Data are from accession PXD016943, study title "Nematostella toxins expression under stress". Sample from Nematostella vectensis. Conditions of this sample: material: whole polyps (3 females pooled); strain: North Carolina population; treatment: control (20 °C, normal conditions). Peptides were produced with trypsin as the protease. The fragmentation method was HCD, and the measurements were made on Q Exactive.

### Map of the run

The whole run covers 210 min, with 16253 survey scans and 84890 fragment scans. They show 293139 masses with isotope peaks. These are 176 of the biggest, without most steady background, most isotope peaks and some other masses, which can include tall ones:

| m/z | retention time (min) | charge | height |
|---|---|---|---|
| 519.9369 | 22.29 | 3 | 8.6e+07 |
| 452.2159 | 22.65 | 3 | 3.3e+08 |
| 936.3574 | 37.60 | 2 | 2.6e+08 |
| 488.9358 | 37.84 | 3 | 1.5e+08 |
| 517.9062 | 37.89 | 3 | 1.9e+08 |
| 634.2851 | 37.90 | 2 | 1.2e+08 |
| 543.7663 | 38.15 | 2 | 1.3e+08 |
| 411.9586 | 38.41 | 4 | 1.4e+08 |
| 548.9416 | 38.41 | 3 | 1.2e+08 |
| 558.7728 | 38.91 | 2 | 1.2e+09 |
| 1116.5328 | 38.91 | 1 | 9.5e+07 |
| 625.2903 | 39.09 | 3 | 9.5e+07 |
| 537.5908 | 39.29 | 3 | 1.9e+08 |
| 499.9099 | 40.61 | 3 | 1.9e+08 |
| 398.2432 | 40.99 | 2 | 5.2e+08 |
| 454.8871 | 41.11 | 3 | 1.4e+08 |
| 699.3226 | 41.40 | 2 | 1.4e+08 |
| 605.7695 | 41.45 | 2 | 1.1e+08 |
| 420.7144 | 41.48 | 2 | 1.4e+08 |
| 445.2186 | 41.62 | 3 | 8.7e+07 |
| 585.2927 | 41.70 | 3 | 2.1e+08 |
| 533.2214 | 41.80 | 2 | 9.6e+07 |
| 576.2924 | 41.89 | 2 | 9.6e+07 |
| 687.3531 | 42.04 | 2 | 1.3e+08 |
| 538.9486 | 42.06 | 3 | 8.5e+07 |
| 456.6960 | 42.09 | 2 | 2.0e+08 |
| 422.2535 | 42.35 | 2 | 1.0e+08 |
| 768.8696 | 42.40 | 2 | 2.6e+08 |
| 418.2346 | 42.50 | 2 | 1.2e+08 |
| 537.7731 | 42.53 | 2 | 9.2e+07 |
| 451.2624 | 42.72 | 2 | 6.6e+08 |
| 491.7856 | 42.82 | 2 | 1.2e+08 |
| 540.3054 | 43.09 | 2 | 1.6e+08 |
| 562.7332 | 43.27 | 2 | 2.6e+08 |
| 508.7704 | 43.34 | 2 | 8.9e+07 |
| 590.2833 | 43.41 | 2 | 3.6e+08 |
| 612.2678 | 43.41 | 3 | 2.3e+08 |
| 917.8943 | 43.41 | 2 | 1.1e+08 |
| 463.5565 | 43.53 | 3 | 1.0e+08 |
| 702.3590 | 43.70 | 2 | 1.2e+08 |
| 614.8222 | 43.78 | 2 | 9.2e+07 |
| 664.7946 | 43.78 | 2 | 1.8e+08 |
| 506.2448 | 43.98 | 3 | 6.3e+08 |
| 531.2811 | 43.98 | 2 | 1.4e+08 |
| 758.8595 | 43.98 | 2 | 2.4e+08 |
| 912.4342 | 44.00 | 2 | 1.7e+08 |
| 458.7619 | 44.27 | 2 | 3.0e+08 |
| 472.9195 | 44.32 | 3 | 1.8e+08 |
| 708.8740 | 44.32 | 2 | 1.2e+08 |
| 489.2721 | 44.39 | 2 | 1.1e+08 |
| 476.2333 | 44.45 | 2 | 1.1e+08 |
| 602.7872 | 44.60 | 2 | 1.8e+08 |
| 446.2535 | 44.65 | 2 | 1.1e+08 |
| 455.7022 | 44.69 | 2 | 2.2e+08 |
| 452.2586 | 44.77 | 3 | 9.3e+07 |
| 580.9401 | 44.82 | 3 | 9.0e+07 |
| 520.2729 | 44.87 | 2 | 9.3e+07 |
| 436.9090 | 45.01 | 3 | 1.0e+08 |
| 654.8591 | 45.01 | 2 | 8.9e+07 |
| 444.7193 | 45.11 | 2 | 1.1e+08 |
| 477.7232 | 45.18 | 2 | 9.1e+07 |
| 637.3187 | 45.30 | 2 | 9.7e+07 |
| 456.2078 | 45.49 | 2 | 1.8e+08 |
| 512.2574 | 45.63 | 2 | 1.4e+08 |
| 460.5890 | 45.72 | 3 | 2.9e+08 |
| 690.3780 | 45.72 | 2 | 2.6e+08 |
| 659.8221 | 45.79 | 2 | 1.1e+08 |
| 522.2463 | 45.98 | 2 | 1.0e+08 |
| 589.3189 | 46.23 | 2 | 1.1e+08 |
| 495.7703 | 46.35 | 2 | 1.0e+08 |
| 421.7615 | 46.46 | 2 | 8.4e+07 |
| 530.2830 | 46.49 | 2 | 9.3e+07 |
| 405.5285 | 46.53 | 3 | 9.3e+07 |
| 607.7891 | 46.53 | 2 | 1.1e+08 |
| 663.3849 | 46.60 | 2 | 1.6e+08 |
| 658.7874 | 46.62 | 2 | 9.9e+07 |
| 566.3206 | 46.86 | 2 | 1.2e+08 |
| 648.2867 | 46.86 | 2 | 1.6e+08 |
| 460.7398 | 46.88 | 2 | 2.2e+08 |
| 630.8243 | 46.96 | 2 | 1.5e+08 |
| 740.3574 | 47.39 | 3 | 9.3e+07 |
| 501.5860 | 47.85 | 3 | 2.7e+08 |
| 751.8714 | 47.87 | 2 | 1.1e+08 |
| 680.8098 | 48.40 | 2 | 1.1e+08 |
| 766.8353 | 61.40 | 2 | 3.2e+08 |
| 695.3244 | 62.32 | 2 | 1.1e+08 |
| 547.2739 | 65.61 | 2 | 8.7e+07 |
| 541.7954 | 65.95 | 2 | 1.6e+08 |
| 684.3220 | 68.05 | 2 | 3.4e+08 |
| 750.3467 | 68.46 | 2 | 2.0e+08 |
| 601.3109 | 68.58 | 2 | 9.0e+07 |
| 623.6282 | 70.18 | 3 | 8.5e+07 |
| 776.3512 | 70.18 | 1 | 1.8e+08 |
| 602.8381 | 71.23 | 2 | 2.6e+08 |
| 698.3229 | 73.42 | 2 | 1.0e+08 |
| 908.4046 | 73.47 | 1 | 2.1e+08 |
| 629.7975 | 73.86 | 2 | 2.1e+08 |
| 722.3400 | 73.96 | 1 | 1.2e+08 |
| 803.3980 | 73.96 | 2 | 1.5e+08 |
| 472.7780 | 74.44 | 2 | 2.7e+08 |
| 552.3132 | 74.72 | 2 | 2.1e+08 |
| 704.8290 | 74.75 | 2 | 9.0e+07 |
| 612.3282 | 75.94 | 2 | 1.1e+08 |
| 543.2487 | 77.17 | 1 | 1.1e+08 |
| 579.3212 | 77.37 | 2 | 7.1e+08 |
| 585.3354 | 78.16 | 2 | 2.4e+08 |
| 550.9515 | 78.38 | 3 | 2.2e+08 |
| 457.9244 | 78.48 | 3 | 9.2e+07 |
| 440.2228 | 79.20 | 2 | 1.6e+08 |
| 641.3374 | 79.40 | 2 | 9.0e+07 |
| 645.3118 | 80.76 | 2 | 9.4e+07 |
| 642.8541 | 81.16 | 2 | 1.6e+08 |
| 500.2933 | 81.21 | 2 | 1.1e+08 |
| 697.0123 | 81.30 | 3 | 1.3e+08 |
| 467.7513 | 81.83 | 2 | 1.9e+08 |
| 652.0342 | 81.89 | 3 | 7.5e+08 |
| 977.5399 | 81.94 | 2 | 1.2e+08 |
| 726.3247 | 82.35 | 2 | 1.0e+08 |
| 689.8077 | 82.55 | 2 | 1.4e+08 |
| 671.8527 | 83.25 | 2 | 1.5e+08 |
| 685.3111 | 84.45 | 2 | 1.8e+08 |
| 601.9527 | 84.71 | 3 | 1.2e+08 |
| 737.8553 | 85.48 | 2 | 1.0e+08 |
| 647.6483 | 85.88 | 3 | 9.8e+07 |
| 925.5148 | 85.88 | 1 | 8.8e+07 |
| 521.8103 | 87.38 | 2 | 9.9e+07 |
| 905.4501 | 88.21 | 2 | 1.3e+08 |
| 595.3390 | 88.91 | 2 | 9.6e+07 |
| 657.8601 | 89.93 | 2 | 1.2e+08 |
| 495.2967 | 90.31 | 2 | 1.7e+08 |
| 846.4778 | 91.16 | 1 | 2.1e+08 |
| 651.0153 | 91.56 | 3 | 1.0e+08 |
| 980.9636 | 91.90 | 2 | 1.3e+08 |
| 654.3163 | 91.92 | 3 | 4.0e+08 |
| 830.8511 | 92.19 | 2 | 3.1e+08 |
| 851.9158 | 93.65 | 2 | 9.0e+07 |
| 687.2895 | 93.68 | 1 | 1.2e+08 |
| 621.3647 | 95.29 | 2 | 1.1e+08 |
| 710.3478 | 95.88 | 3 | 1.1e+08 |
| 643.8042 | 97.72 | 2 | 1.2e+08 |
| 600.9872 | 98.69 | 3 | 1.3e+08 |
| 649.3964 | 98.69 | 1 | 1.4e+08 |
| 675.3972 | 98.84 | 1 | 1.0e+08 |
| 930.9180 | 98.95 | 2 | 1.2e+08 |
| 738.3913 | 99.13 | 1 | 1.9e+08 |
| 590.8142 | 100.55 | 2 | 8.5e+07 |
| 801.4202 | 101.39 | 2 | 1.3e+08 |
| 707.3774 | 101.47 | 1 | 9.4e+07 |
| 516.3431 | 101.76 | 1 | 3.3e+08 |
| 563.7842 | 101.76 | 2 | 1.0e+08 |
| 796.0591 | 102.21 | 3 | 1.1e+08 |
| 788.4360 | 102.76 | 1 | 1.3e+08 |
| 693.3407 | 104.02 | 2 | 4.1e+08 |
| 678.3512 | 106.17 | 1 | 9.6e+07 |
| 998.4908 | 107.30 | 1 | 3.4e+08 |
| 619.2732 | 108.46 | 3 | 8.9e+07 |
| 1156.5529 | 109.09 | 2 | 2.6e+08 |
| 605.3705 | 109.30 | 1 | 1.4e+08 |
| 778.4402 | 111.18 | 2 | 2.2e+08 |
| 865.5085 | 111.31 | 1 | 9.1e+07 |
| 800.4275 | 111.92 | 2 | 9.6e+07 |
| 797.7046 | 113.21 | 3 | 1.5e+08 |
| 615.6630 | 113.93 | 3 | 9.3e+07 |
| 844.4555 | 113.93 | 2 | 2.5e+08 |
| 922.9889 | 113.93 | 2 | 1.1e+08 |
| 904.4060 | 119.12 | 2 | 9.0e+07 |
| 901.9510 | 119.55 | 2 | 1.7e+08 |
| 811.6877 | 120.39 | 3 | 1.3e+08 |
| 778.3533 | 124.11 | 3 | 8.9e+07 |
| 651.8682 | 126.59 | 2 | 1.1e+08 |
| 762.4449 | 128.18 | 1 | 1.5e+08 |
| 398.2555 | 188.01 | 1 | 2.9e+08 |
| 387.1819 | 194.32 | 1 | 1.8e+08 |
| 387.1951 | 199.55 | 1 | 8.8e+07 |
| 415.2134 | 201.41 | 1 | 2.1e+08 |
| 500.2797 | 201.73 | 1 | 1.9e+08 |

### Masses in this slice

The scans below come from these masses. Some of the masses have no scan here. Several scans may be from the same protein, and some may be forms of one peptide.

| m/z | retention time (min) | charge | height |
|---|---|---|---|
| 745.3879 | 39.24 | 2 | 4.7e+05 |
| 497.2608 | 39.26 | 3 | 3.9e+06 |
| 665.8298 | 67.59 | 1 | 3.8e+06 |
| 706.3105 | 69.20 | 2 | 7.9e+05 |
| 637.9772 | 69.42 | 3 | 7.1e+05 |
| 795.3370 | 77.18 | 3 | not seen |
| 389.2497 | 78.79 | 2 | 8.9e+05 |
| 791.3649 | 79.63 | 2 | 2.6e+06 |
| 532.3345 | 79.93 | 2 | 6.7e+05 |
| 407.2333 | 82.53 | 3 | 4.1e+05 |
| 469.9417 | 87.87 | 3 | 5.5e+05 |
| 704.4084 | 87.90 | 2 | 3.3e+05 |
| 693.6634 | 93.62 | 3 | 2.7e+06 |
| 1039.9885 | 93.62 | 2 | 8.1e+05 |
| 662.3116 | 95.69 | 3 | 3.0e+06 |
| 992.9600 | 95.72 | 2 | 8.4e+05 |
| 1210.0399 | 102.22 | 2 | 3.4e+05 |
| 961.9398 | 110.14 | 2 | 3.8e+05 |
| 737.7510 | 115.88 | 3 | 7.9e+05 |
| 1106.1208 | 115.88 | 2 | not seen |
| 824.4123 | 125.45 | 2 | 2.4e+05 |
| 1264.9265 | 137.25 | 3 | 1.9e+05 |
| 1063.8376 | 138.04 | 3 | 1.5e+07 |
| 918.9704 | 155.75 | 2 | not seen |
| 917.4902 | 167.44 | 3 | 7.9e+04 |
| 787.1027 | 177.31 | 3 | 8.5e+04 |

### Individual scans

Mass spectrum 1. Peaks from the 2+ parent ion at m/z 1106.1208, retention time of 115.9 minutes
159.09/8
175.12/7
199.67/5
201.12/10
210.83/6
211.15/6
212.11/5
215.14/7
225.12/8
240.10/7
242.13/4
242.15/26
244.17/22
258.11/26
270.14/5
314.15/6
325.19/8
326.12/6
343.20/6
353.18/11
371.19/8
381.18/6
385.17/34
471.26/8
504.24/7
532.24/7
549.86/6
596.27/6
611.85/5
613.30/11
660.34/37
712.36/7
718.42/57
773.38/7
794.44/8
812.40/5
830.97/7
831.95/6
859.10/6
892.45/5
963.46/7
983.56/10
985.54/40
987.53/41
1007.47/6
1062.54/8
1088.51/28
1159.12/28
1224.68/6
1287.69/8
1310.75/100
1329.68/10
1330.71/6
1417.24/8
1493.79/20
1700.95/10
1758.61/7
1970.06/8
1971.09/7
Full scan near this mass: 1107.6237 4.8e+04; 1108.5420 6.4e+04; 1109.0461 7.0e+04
Sequence: IQPTADFKPLLPGDSRPVLF (good)
From: beta-N-acetylhexosaminidase (NEMVEDRAFT_v1g201552, A7RSQ4)
Fragment annotation: 211.15 = int. PL, 225.12 = b2-NH3, 242.15 = b2, 270.14 = int. PTA, 385.17 = int. PTAD, 532.24 = int. PTADF, 660.34 = int. PTADFK, 718.42 = y6, 773.38 = b7, 985.54 = y18^2, 987.53 = y9, 1224.68 = b11, 1310.75 = y12, 1493.79 = b14, 1700.95 = y15, 1970.06 = y18

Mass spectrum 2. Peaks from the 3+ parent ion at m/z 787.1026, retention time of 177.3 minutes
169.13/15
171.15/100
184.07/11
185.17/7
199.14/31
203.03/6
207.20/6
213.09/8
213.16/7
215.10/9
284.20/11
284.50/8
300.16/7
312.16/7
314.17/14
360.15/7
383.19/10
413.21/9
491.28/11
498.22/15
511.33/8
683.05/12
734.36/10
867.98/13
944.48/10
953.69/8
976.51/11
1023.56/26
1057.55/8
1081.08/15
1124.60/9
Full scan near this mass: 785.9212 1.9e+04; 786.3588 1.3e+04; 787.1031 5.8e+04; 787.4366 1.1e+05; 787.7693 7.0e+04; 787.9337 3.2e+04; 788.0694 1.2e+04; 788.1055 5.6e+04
Sequence: VVDPVDAIYGIIKEIAGDASSVK (good)
From: DNA replication licensing factor MCM7 (MCM7, A7SEF9)
Fragment annotation: 171.15 = a2, 199.14 = b2, 213.09 = int. DP, 215.10 = int. VD, 284.20 = int. GII, 300.16 = int. DAI, 312.16 = int. VDP, 314.17 = b3, 383.19 = int. PVDA, 491.28 = y5, 734.36 = y8, 867.98 = y17^2, 976.51 = y10, 1023.56 = y20^2, 1057.55 = b21^2, 1081.08 = y21^2, 1124.60 = b11-H2O

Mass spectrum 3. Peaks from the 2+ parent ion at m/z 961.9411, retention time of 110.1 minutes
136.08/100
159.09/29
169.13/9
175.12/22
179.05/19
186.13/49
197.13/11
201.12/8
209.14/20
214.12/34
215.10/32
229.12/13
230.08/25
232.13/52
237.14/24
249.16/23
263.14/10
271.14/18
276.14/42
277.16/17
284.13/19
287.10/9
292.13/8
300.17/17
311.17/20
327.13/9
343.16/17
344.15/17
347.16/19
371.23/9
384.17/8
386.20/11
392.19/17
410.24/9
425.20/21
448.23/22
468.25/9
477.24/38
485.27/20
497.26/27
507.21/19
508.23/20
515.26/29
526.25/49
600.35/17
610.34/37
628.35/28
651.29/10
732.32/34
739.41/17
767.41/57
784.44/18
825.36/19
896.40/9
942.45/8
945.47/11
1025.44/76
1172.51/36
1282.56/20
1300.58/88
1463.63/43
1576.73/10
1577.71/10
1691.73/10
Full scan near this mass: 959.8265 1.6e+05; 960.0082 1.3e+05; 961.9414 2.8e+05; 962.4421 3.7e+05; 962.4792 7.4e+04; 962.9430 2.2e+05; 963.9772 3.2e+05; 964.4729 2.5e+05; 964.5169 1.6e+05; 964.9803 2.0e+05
Sequence: HVGMTPSDAEFQYLDNV (firm)
From: FERM domain-containing protein (NEMVEDRAFT_v1g176215, A7T1E3)
Fragment annotation: 136.08 = immonium Y, 201.12 = int. LD-CO, 209.14 = a2, 214.12 = y2-H2O, 215.10 = y2-NH3, 229.12 = int. LD, 230.08 = int. DN, 232.13 = y2, 237.14 = b2, 249.16 = int. YL-CO, 276.14 = int. FQ, 277.16 = int. YL, 292.13 = int. QY, 343.16 = int. LDN, 347.16 = y3, 392.19 = int. YLD, 425.20 = b4, 508.23 = b5-H2O, 526.25 = b5, 732.32 = b13^2, 825.36 = b8, 896.40 = b9, 1025.44 = b10, 1172.51 = b11, 1282.56 = b12-H2O, 1300.58 = b12, 1463.63 = b13, 1576.73 = b14, 1691.73 = b15

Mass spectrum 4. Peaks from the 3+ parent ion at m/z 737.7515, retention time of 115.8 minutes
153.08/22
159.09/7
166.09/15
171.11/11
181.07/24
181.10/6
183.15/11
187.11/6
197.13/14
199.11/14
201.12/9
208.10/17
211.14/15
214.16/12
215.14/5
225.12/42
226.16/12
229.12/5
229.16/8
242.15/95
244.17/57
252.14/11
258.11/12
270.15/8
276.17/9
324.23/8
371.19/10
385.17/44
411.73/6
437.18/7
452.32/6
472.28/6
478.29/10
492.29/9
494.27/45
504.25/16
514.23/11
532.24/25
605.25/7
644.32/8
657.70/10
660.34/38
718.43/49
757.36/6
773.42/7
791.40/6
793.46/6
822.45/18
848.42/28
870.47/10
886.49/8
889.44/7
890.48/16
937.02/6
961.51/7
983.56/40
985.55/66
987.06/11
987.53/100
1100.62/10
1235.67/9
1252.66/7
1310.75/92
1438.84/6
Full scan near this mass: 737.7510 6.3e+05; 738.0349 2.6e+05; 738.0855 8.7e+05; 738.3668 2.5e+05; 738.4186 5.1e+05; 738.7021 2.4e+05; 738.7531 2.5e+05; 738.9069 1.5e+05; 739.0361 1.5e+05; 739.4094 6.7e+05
The same neutral mass as scan 1, at another charge and at about the same time. Recurring here: scan 1's b2, y6, y9, y12 and y18^2.
Sequence: IQPTADFKPLLPGDSRPVLF (firm)
From: beta-N-acetylhexosaminidase (NEMVEDRAFT_v1g201552, A7RSQ4)
Fragment annotation: 166.09 = y1, 171.11 = int. PT-CO, 181.10 = int. PT-H2O, 183.15 = int. PL-CO, 197.13 = int. PV, 199.11 = int. PT, 211.14 = int. PL, 214.16 = a2, 225.12 = b2-NH3, 226.16 = int. KP, 242.15 = b2, 252.14 = int. PTA-H2O, 270.15 = int. PTA, 276.17 = int. FK, 324.23 = int. PLL, 385.17 = int. PTAD, 452.32 = int. KPLL, 494.27 = y9^2, 532.24 = int. PTADF, 660.34 = int. PTADFK, 718.43 = y6, 793.46 = y14^2, 886.49 = y16^2, 890.48 = y8, 937.02 = y17^2, 985.55 = y18^2, 987.53 = y9, 1100.62 = y10, 1310.75 = y12, 1438.84 = y13

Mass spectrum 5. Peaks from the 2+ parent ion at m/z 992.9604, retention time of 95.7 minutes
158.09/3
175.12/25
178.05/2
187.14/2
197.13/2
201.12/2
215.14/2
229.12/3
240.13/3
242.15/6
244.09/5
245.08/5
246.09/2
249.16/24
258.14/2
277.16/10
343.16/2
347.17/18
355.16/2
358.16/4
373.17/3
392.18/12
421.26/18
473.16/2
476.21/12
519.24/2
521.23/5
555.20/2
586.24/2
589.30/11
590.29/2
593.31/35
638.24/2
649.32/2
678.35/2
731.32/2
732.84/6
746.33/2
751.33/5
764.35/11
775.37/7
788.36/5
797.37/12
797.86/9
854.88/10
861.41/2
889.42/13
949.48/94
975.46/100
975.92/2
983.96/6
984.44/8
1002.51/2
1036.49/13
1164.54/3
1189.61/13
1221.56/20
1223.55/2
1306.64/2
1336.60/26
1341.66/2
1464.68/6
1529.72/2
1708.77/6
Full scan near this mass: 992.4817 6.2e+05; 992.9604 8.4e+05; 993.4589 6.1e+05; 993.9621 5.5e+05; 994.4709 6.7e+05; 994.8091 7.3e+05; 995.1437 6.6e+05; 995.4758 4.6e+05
Sequence: YIDEKDGQFNWLEGDR (firm)
From: FERM domain-containing protein (NEMVEDRAFT_v1g176215, A7T1E3)
Fragment annotation: 158.09 = y1-NH3, 175.12 = y1, 201.12 = int. ID-CO, 229.12 = int. ID, 240.13 = int. EK-H2O, 245.08 = int. DE, 249.16 = a2, 258.14 = int. EK, 277.16 = b2, 347.17 = y3, 355.16 = int. DEK-H2O, 373.17 = int. DEK, 392.18 = b3, 476.21 = y4, 521.23 = b4, 589.30 = y5, 649.32 = b5, 732.84 = y12^2, 746.33 = b6-H2O, 764.35 = b6, 775.37 = y6, 788.36 = y13-H2O^2, 797.37 = y13^2, 854.88 = y14^2, 889.42 = y7, 983.96 = prec-H2O^2, 984.44 = prec-NH3^2, 1036.49 = y8, 1164.54 = y9, 1221.56 = y10, 1336.60 = y11, 1464.68 = y12, 1708.77 = y14

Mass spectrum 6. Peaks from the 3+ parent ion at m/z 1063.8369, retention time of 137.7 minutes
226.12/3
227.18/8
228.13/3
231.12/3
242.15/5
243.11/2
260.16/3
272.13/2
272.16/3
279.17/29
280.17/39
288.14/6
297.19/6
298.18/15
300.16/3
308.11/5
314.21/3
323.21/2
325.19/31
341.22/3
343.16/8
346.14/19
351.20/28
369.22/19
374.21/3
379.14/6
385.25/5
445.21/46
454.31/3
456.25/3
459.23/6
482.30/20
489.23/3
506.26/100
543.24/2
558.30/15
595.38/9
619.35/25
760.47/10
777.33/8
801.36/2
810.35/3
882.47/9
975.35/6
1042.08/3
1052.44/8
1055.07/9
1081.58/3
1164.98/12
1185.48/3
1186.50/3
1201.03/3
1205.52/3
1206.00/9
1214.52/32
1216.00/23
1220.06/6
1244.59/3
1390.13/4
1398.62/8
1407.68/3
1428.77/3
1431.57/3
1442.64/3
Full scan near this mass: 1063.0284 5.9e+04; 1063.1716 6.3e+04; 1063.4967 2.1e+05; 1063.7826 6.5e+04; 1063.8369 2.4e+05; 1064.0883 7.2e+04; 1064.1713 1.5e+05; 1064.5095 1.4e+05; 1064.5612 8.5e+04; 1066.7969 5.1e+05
Sequence: no peptide assigned

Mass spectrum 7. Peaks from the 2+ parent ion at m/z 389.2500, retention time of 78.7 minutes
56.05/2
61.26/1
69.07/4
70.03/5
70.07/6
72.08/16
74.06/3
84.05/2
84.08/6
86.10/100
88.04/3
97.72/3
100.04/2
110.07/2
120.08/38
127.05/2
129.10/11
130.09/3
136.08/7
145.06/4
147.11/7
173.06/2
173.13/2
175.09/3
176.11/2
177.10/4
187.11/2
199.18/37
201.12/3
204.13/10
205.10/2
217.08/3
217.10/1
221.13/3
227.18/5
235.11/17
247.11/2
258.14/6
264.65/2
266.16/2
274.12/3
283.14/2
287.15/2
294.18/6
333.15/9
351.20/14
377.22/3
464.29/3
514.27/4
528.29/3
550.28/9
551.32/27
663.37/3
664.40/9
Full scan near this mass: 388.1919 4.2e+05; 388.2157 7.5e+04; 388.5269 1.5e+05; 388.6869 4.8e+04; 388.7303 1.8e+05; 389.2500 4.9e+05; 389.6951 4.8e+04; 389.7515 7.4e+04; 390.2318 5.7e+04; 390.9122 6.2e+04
Sequence: IISIGFK (firm)
From: FERM domain-containing protein (NEMVEDRAFT_v1g176215, A7T1E3)
Fragment annotation: 84.08 = immonium K-NH3, 86.10 = immonium L/I, 120.08 = immonium F, 129.10 = y1-H2O, 130.09 = y1-NH3, 147.11 = y1, 173.13 = int. IS-CO, 177.10 = int. GF-CO, 199.18 = a2, 201.12 = int. IS, 205.10 = int. GF, 227.18 = b2, 258.14 = int. SIG, 294.18 = y2, 351.20 = y3, 464.29 = y4, 551.32 = y5, 664.40 = y6

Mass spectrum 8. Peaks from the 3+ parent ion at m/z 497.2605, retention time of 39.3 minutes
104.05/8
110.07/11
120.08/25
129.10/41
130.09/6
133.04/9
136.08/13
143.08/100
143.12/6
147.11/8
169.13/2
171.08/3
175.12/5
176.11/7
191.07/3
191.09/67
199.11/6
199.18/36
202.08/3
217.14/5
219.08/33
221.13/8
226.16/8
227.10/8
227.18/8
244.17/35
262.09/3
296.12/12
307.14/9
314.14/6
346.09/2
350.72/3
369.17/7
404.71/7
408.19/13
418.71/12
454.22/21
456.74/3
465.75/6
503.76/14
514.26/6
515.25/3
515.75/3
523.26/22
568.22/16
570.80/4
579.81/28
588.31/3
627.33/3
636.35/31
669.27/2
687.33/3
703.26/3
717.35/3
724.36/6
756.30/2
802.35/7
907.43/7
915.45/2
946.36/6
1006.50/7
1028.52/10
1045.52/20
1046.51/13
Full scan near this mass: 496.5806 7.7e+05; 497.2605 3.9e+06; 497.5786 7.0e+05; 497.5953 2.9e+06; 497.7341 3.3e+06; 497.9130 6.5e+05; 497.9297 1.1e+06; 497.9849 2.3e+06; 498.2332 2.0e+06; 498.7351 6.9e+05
Sequence: SMLIDDDAKKEPK (firm)
From: FERM domain-containing protein (NEMVEDRAFT_v1g176215, A7T1E3)
Fragment annotation: 104.05 = immonium M, 129.10 = y1-H2O, 130.09 = y1-NH3, 147.11 = y1, 191.09 = a2, 219.08 = b2, 226.16 = y2-H2O, 244.17 = y2, 346.09 = int. DDD, 350.72 = y6^2, 456.74 = y8-H2O^2, 465.75 = y8^2, 514.26 = y9-H2O^2, 523.26 = y9^2, 570.80 = y10-H2O^2, 579.81 = y10^2, 636.35 = y11^2, 1045.52 = y9

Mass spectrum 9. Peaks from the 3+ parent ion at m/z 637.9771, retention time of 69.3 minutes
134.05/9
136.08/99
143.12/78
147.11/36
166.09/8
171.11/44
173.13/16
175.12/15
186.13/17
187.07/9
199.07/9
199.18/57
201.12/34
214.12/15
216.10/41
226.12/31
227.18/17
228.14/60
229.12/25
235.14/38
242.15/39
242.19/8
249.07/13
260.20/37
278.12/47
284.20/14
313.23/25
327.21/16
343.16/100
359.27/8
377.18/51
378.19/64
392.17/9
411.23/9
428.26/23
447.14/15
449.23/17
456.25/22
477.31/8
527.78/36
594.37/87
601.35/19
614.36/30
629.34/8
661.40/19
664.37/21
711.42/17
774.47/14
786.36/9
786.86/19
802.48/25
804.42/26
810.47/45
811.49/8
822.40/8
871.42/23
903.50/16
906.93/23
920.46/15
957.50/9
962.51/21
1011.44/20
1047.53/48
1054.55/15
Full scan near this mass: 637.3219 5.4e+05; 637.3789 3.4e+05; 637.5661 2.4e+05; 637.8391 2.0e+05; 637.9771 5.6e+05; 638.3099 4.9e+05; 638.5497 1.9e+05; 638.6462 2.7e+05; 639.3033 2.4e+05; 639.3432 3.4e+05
Sequence: VAGLDSDYEC[+57.0215]PIDKTTK (firm)
From: FERM domain-containing protein (NEMVEDRAFT_v1g176215, A7T1E3)
Fragment annotation: 136.08 = immonium Y, 143.12 = a2, 147.11 = y1, 171.11 = b2, 228.14 = b3, 242.15 = int. AGL, 428.26 = a5, 456.25 = b5, 477.31 = y4, 786.36 = y13^2, 802.48 = y7, 871.42 = y15^2, 906.93 = y16^2, 962.51 = y8

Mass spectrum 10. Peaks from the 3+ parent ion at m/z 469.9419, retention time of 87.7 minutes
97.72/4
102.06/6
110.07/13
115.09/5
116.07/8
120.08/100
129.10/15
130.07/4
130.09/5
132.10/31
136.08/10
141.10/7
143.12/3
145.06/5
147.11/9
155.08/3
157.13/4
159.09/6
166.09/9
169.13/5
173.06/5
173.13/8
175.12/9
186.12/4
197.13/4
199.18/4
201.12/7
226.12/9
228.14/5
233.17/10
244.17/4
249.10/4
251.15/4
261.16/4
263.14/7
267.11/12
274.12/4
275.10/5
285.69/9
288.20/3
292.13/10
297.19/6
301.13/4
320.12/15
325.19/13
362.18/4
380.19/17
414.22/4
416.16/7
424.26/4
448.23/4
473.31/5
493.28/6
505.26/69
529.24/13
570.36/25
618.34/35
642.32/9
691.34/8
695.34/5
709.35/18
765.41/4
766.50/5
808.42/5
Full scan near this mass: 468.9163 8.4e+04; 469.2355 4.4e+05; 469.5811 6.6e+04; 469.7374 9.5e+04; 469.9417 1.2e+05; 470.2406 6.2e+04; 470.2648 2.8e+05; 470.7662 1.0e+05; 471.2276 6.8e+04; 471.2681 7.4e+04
Sequence: IDYHIPVPGAVVK (firm)
From: beta-N-acetylhexosaminidase (NEMVEDRAFT_v1g201552, A7RSQ4)
Fragment annotation: 110.07 = immonium H, 129.10 = y1-H2O, 130.09 = y1-NH3, 136.08 = immonium Y, 147.11 = y1, 173.13 = y3^2, 201.12 = a2, 285.69 = y6^2, 473.31 = y5, 529.24 = b4, 570.36 = y6, 642.32 = b5

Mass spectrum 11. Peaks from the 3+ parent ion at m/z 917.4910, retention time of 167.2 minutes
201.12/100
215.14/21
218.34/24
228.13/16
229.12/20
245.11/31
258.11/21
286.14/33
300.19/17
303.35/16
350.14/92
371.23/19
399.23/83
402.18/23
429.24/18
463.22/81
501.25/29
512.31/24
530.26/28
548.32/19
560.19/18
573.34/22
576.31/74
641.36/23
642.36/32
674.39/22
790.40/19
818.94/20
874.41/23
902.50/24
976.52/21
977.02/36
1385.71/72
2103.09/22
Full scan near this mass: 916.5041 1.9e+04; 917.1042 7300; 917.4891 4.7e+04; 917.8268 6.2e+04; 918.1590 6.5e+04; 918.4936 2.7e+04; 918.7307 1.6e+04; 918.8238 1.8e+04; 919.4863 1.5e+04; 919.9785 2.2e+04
Sequence: none found

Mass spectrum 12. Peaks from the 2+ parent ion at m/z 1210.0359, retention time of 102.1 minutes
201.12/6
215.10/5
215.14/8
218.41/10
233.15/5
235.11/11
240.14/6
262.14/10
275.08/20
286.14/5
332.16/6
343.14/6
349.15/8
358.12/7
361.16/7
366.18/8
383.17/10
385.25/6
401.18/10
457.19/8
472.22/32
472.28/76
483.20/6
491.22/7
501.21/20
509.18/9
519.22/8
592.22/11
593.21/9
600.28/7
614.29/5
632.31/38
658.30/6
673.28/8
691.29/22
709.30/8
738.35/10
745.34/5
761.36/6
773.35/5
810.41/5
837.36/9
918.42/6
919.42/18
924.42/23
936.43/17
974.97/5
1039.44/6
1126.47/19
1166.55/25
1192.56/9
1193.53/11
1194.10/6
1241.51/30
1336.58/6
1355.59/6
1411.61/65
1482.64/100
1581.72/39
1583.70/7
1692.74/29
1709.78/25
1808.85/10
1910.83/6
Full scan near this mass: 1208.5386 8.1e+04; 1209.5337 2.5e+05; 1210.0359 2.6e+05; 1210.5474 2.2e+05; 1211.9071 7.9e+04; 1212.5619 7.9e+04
Sequence: SFNC[+57.0215]TVQVAGLDSDYEC[+57.0215]PIDK picked at isotope +1 (good)
From: FERM domain-containing protein (NEMVEDRAFT_v1g176215, A7T1E3)
Fragment annotation: 201.12 = int. TV, 235.11 = b2, 262.14 = y2, 275.08 = int. NC[+57.0215], 286.14 = int. GLD, 343.14 = int. C[+57.0215]TV-H2O, 349.15 = b3, 361.16 = int. C[+57.0215]TV, 472.28 = y4, 509.18 = b4, 592.22 = b5-H2O, 614.29 = y5-H2O, 632.31 = y5, 691.29 = b6-H2O, 709.30 = b6, 761.36 = y6, 837.36 = b7, 918.42 = b8-H2O, 924.42 = y7, 936.43 = b8, 1039.44 = y8, 1126.47 = y9, 1241.51 = y10, 1336.58 = y11-H2O, 1411.61 = y12, 1482.64 = y13, 1581.72 = y14, 1692.74 = y15-NH3, 1709.78 = y15, 1808.85 = y16

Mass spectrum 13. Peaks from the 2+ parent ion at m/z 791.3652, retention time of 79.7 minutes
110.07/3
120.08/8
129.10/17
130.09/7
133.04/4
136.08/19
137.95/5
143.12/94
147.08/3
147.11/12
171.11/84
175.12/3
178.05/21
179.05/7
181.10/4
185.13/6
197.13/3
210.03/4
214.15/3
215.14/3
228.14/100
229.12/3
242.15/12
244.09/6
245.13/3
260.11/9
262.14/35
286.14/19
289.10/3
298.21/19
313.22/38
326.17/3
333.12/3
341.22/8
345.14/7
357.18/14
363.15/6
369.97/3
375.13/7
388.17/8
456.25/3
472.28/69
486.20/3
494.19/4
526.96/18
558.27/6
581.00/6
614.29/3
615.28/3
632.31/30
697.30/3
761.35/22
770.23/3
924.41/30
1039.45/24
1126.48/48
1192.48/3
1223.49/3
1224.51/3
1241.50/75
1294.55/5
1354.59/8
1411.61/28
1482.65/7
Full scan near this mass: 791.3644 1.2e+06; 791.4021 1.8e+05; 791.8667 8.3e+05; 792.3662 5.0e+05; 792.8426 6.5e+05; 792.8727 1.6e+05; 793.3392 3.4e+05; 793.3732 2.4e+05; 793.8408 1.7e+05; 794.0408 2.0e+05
Compared with scan 9, the neutral mass is about 330.19 Da lighter. Recurring here: scan 9's b2, b3, b5 and y1. Moved by the same mass: that scan's y7 to 472.28 (y4 here), y8 to 632.31 (y5 here).
Sequence: VAGLDSDYEC[+57.0215]PIDK (firm)
From: FERM domain-containing protein (NEMVEDRAFT_v1g176215, A7T1E3)
Fragment annotation: 129.10 = y1-H2O, 130.09 = y1-NH3, 133.04 = immonium C(cam), 136.08 = immonium Y, 143.12 = a2, 147.11 = y1, 171.11 = b2, 228.14 = b3, 229.12 = int. LD, 242.15 = int. AGL, 262.14 = y2, 286.14 = int. GLD, 313.22 = a4, 326.17 = int. PID, 341.22 = b4, 357.18 = int. AGLD, 456.25 = b5, 472.28 = y4, 486.20 = int. C[+57.0215]PID, 614.29 = y5-H2O, 615.28 = y5-NH3, 632.31 = y5, 697.30 = y12-H2O^2, 761.35 = y6, 924.41 = y7, 1039.45 = y8, 1126.48 = y9, 1223.49 = y10-H2O, 1241.50 = y10, 1354.59 = y11, 1411.61 = y12, 1482.65 = y13

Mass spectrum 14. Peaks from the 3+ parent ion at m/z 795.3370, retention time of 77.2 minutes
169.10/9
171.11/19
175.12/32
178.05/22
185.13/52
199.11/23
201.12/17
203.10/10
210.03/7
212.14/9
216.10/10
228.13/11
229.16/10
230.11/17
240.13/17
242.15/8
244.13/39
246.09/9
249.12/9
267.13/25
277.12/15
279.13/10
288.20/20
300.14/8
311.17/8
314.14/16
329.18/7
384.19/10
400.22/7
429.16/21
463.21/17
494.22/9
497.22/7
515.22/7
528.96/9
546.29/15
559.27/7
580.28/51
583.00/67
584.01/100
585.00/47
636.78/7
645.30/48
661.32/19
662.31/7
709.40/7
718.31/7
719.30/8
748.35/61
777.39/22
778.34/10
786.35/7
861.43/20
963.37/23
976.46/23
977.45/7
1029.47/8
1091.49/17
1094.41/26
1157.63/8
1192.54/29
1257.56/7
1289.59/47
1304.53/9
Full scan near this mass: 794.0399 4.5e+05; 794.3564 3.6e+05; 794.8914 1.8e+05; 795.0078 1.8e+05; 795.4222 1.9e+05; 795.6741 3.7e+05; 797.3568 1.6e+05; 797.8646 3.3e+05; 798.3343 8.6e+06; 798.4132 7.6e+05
Sequence: MNKTEDDEMPTDDLSDEEIR picked at isotope +1 (good)
From: DNA replication licensing factor MCM7 (MCM7, A7SEF9)
Fragment annotation: 175.12 = y1, 246.09 = b2, 288.20 = y2, 314.14 = int. PTD, 400.22 = y3-NH3, 429.16 = int. PTDD, 546.29 = y4, 636.78 = y11-NH3^2, 645.30 = y11^2, 661.32 = y5, 719.30 = b6, 748.35 = y6, 861.43 = y7, 963.37 = b8, 976.46 = y8, 1091.49 = y9, 1094.41 = b9, 1192.54 = y10, 1289.59 = y11

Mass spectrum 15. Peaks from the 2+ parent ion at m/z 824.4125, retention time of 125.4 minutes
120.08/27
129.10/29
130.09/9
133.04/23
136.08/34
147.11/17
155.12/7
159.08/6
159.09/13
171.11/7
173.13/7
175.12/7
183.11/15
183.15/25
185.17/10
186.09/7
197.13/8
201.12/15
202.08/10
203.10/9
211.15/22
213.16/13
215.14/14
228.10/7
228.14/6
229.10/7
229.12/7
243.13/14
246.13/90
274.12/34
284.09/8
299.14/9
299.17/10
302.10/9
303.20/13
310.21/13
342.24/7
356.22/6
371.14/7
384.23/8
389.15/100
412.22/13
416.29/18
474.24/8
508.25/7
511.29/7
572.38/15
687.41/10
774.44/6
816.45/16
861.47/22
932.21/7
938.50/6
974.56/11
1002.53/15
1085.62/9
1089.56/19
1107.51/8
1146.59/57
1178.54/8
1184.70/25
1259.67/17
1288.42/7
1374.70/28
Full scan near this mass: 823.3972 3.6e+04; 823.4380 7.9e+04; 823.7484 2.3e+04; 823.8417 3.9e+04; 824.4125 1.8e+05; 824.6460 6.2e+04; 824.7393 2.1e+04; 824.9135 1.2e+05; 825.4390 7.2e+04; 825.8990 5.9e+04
Sequence: C[+57.0215]LDLGSWEDGVLGVK (firm)
From: beta-N-acetylhexosaminidase (NEMVEDRAFT_v1g201552, A7RSQ4)
Fragment annotation: 129.10 = y1-H2O, 130.09 = y1-NH3, 133.04 = a1, 147.11 = y1, 159.09 = immonium W, 171.11 = int. LG, 185.17 = int. VL-CO, 201.12 = int. LD-CO, 213.16 = int. VL, 229.12 = int. LD, 246.13 = a2, 274.12 = b2, 284.09 = int. EDG-H2O, 302.10 = int. EDG, 303.20 = y3, 371.14 = b3-H2O, 389.15 = b3, 416.29 = y4, 572.38 = y6, 687.41 = y7, 816.45 = y8, 1002.53 = y9, 1089.56 = y10, 1146.59 = y11, 1259.67 = y12, 1374.70 = y13

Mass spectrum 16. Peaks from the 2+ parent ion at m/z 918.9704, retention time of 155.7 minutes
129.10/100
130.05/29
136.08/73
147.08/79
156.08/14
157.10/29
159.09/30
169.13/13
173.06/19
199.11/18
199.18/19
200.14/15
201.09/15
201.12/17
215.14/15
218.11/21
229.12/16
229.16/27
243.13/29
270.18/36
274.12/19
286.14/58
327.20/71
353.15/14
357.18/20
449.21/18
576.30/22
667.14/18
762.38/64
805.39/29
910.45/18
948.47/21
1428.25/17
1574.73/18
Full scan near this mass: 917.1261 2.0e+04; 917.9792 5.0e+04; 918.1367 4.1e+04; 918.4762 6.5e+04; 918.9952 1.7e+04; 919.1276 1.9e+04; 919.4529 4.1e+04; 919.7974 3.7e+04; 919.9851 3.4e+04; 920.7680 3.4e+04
Sequence: unknown

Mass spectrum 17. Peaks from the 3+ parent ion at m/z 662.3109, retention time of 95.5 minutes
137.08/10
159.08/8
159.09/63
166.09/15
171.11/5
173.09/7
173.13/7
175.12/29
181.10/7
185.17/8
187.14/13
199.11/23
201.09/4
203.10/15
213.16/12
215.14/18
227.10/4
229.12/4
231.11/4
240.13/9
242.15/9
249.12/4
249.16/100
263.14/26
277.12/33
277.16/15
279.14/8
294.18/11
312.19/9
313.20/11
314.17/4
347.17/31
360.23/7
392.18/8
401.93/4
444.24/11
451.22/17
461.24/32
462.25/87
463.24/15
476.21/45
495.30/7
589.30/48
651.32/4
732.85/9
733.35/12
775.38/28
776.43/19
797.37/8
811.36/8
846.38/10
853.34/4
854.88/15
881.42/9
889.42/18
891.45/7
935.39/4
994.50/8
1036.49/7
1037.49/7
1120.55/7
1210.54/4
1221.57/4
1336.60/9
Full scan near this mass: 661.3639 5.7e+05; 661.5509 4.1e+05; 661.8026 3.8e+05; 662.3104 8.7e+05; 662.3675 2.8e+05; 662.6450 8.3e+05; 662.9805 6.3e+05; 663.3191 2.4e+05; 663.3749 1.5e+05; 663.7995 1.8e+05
The same neutral mass as scan 5, at another charge and at about the same time. Shared peaks include that scan's y6, y7, y8, y10, y11, y12^2, y13^2 and y14^2.
Sequence: YIDEKDGQFNWLEGDR (firm)
From: FERM domain-containing protein (NEMVEDRAFT_v1g176215, A7T1E3)
Fragment annotation: 159.09 = immonium W, 175.12 = y1, 229.12 = int. ID, 249.16 = a2, 277.16 = b2, 347.17 = y3, 392.18 = b3, 476.21 = y4, 589.30 = y5, 732.85 = y12^2, 733.35 = y12^2 isotope, 775.38 = y6, 797.37 = y13^2, 811.36 = b13-NH3^2, 846.38 = y14-NH3^2, 854.88 = y14^2, 889.42 = y7, 1036.49 = y8, 1037.49 = y8 isotope, 1210.54 = b10, 1221.57 = y10, 1336.60 = y11

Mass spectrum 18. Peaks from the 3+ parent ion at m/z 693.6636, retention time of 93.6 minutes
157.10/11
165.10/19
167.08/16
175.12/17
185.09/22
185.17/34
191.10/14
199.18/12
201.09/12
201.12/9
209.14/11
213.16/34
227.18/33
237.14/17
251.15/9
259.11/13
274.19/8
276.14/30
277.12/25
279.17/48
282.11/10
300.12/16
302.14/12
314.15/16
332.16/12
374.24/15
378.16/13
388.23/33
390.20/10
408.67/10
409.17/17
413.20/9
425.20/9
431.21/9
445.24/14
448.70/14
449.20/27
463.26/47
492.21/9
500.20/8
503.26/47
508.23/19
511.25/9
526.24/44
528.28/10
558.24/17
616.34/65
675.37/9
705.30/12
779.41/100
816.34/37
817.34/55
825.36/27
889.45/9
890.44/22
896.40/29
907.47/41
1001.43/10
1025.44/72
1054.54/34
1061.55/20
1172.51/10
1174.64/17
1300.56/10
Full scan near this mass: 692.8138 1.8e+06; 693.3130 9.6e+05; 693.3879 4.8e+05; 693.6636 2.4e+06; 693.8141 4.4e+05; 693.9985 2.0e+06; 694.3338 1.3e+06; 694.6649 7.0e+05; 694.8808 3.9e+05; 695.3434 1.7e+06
Against scan 3, the neutral mass is about 156.10 Da heavier. The peaks in common include that scan's b2, b4, b5, b8, b9, b10, b11 and b12. Shifted by that mass: that scan's y2 to 388.23 (y3 here), y3 to 503.26 (y4 here).
Sequence: HVGMTPSDAEFQYLDNVR (firm)
From: FERM domain-containing protein (NEMVEDRAFT_v1g176215, A7T1E3)
Fragment annotation: 157.10 = int. VG, 167.08 = int. PS-H2O, 175.12 = y1, 185.09 = int. PS, 201.09 = int. AE, 209.14 = a2, 237.14 = b2, 259.11 = int. EF-H2O, 274.19 = y2, 276.14 = int. FQ, 277.12 = int. EF, 282.11 = int. PSD-H2O, 300.12 = int. PSD, 388.23 = y3, 390.20 = y6^2, 425.20 = b4, 445.24 = y7-H2O^2, 448.70 = b9^2, 500.20 = int. PSDAE, 503.26 = y4, 508.23 = b5-H2O, 526.24 = b5, 616.34 = y5, 779.41 = y6, 825.36 = b8, 889.45 = y7-H2O, 890.44 = y7-NH3, 896.40 = b9, 907.47 = y7, 1025.44 = b10, 1054.54 = y8, 1172.51 = b11, 1300.56 = b12

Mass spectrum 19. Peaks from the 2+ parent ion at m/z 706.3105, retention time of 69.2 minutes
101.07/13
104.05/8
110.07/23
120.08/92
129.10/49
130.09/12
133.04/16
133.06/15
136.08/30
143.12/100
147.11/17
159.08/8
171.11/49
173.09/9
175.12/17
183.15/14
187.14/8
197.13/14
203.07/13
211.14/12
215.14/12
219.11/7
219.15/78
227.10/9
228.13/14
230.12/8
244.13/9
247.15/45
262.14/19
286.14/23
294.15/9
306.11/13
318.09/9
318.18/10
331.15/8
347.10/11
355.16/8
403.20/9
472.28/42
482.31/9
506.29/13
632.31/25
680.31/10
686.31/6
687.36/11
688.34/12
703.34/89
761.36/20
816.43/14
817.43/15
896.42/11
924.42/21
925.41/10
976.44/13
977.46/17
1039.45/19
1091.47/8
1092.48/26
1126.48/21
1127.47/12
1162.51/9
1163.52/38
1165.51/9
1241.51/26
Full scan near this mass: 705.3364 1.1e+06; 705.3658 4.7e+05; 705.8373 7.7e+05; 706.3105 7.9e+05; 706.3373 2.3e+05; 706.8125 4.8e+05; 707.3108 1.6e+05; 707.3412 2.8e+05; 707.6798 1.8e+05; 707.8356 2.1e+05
Relative to scan 13, this peptide measures about 170.11 Da lighter. The peaks in common include that scan's y2, y4, y5, y6, y7, y8, y9 and y10. Moved by the same mass: scan 13's b4 to 171.11 (b2 here), b5 to 286.14 (b3 here).
Sequence: GLDSDYEC[+57.0215]PIDK (firm)
From: FERM domain-containing protein (NEMVEDRAFT_v1g176215, A7T1E3)
Fragment annotation: 129.10 = y1-H2O, 130.09 = y1-NH3, 133.04 = immonium C(cam), 136.08 = immonium Y, 143.12 = a2, 147.11 = y1, 171.11 = b2, 244.13 = y2-H2O, 262.14 = y2, 286.14 = b3, 318.09 = int. DSD, 355.16 = b4-H2O, 472.28 = y4, 632.31 = y5, 761.36 = y6, 924.42 = y7, 1039.45 = y8, 1126.48 = y9, 1241.51 = y10

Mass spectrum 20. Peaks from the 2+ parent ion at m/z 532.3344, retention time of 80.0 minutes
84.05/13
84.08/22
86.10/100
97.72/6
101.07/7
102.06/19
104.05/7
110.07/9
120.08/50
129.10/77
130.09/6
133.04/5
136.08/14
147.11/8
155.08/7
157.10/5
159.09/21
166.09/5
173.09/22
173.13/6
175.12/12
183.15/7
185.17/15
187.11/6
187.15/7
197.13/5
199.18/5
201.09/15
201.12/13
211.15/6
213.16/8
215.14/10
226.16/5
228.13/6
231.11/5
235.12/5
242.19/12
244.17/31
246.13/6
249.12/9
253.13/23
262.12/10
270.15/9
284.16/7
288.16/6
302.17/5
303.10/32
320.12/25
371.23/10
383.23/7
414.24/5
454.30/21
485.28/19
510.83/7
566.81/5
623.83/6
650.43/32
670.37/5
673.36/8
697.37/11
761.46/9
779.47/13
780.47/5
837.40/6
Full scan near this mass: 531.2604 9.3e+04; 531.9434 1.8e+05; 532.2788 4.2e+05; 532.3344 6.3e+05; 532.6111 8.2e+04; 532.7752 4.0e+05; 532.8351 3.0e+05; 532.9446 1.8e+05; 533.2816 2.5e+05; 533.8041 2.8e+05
Sequence: [+43.0058]-LKEPVPLPK (good)
From: FERM domain-containing protein (NEMVEDRAFT_v1g176215, A7T1E3)
Fragment annotation: 84.05 = immonium E-H2O, 84.08 = immonium K-NH3, 86.10 = immonium L/I, 102.06 = immonium E, 129.10 = a1, 130.09 = y1-NH3, 147.11 = y1, 157.10 = b1, 226.16 = y2-H2O, 244.17 = y2, 414.24 = b3, 454.30 = y4, 650.43 = y6, 761.46 = y7-H2O, 779.47 = y7

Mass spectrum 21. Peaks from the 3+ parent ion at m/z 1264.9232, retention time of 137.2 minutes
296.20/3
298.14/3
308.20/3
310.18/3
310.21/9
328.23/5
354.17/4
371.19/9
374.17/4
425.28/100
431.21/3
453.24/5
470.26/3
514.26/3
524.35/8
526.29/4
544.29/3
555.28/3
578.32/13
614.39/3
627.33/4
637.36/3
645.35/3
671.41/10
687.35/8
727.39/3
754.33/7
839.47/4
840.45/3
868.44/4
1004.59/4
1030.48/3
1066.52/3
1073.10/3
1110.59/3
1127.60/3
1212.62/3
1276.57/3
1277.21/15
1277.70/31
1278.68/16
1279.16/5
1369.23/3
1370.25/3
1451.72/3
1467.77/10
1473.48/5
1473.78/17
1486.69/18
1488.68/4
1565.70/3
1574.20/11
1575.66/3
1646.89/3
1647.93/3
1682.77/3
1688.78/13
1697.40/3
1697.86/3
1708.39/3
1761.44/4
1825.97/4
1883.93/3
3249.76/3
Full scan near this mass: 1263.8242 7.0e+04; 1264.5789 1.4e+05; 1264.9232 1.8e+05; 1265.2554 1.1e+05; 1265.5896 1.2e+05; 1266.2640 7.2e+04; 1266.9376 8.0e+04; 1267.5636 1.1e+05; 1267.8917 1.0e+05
Sequence: LTITDTPGFGDQINNDKC[+57.0215]WEPIMDYINSQYDK picked at isotope +1 (tentative)
From: Septin-type G domain-containing protein (NEMVEDRAFT_v1g34627, A7RKG1), if the peptide is right
Fragment annotation: 310.21 = b3-H2O, 328.23 = b3, 526.29 = b5-H2O, 544.29 = b5, 627.33 = b6-H2O, 645.35 = b6, 754.33 = y6, 1030.48 = y8, 1276.57 = y10, 1486.69 = y12, 1565.70 = y26-NH3^2, 1574.20 = y26^2

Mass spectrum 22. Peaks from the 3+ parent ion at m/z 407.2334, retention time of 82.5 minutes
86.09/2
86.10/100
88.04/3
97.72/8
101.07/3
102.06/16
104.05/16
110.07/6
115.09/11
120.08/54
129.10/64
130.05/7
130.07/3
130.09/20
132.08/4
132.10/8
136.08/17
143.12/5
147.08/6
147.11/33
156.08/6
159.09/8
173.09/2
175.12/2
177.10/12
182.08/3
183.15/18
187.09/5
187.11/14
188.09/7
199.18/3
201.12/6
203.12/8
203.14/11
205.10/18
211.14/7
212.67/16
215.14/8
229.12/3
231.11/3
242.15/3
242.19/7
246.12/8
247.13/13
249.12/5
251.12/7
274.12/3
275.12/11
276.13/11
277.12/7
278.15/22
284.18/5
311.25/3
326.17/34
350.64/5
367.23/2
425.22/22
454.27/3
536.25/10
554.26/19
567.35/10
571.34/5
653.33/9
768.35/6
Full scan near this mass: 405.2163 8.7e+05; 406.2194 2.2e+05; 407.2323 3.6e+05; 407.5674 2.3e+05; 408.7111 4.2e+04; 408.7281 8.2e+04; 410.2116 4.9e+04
Sequence: LKPIDVEFMK (firm)
From: Septin-type G domain-containing protein (NEMVEDRAFT_v1g34627, A7RKG1)
Fragment annotation: 86.10 = immonium L/I, 88.04 = immonium D, 102.06 = immonium E, 104.05 = immonium M, 120.08 = immonium F, 129.10 = y1-H2O, 130.09 = y1-NH3, 147.11 = y1, 183.15 = int. PI-CO, 201.12 = int. ID-CO, 211.14 = int. PI, 229.12 = int. ID, 242.19 = b2, 249.12 = int. EF-CO, 277.12 = int. EF, 278.15 = y2, 284.18 = b5^2, 311.25 = a3, 326.17 = int. PID, 425.22 = y3, 454.27 = int. KPID, 536.25 = y4-H2O, 554.26 = y4, 567.35 = b5, 653.33 = y5

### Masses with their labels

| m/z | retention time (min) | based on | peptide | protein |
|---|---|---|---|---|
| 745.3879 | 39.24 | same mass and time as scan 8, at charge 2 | SMLIDDDAKKEPK | FERM domain-containing protein (A7T1E3) |
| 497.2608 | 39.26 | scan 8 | SMLIDDDAKKEPK | FERM domain-containing protein (A7T1E3) |
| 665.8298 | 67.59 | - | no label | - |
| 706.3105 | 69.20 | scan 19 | GLDSDYEC[+57.0215]PIDK | FERM domain-containing protein (A7T1E3) |
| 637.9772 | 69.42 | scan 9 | VAGLDSDYEC[+57.0215]PIDKTTK | FERM domain-containing protein (A7T1E3) |
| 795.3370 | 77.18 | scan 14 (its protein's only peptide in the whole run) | MNKTEDDEMPTDDLSDEEIR picked at isotope +1 | MCM7 (rests on one peptide) |
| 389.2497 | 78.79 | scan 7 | IISIGFK | FERM domain-containing protein (A7T1E3) |
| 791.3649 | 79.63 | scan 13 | VAGLDSDYEC[+57.0215]PIDK | FERM domain-containing protein (A7T1E3) |
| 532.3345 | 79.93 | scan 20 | [+43.0058]-LKEPVPLPK | FERM domain-containing protein (A7T1E3) |
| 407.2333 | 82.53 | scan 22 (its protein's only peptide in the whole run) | LKPIDVEFMK | Septin-type G domain-containing protein (A7RKG1) (rests on one peptide) |
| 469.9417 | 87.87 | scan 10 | IDYHIPVPGAVVK | beta-N-acetylhexosaminidase (A7RSQ4) |
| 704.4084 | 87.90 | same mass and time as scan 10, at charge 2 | IDYHIPVPGAVVK | beta-N-acetylhexosaminidase (A7RSQ4) |
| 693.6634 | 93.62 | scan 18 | HVGMTPSDAEFQYLDNVR | FERM domain-containing protein (A7T1E3) |
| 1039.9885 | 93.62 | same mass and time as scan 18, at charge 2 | HVGMTPSDAEFQYLDNVR | FERM domain-containing protein (A7T1E3) |
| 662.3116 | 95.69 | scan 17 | YIDEKDGQFNWLEGDR | FERM domain-containing protein (A7T1E3) |
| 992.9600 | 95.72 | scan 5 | YIDEKDGQFNWLEGDR | FERM domain-containing protein (A7T1E3) |
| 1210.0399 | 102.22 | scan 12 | SFNC[+57.0215]TVQVAGLDSDYEC[+57.0215]PIDK picked at isotope +1 | FERM domain-containing protein (A7T1E3) |
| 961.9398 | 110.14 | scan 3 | HVGMTPSDAEFQYLDNV | FERM domain-containing protein (A7T1E3) |
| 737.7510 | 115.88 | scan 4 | IQPTADFKPLLPGDSRPVLF | beta-N-acetylhexosaminidase (A7RSQ4) |
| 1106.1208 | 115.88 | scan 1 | IQPTADFKPLLPGDSRPVLF | beta-N-acetylhexosaminidase (A7RSQ4) |
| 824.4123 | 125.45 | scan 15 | C[+57.0215]LDLGSWEDGVLGVK | beta-N-acetylhexosaminidase (A7RSQ4) |
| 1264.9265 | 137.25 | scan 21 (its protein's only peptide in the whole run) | LTITDTPGFGDQINNDKC[+57.0215]WEPIMDYINSQYDK picked at isotope +1 (uncertain) | Septin-type G domain-containing protein (A7RKG1), if the peptide is right (rests on one peptide) |
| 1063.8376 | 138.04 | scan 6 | no label | - |
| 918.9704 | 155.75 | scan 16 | no label | - |
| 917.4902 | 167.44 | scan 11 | no label | - |
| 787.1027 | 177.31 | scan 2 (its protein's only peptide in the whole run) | VVDPVDAIYGIIKEIAGDASSVK | MCM7 (rests on one peptide) |

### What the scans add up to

- Scans 1, 4, 10 and 15: 3 peptides of beta-N-acetylhexosaminidase (NEMVEDRAFT_v1g201552, A7RSQ4). These scans cover residues 112-131, 585-599 and 814-826 of its 885 residues.
- Scans 2 and 14: 2 peptides of DNA replication licensing factor MCM7 (MCM7, A7SEF9). These scans cover residues 305-324 and 653-675 of its 719 residues.
- Scans 3, 5, 7, 8, 9, 12, 13, 17, 18, 19 and 20: 10 peptides of FERM domain-containing protein (NEMVEDRAFT_v1g176215, A7T1E3). These scans cover residues 6-29, 53-68, 173-190, 236-242, 290-298 and 352-364 of its 419 residues.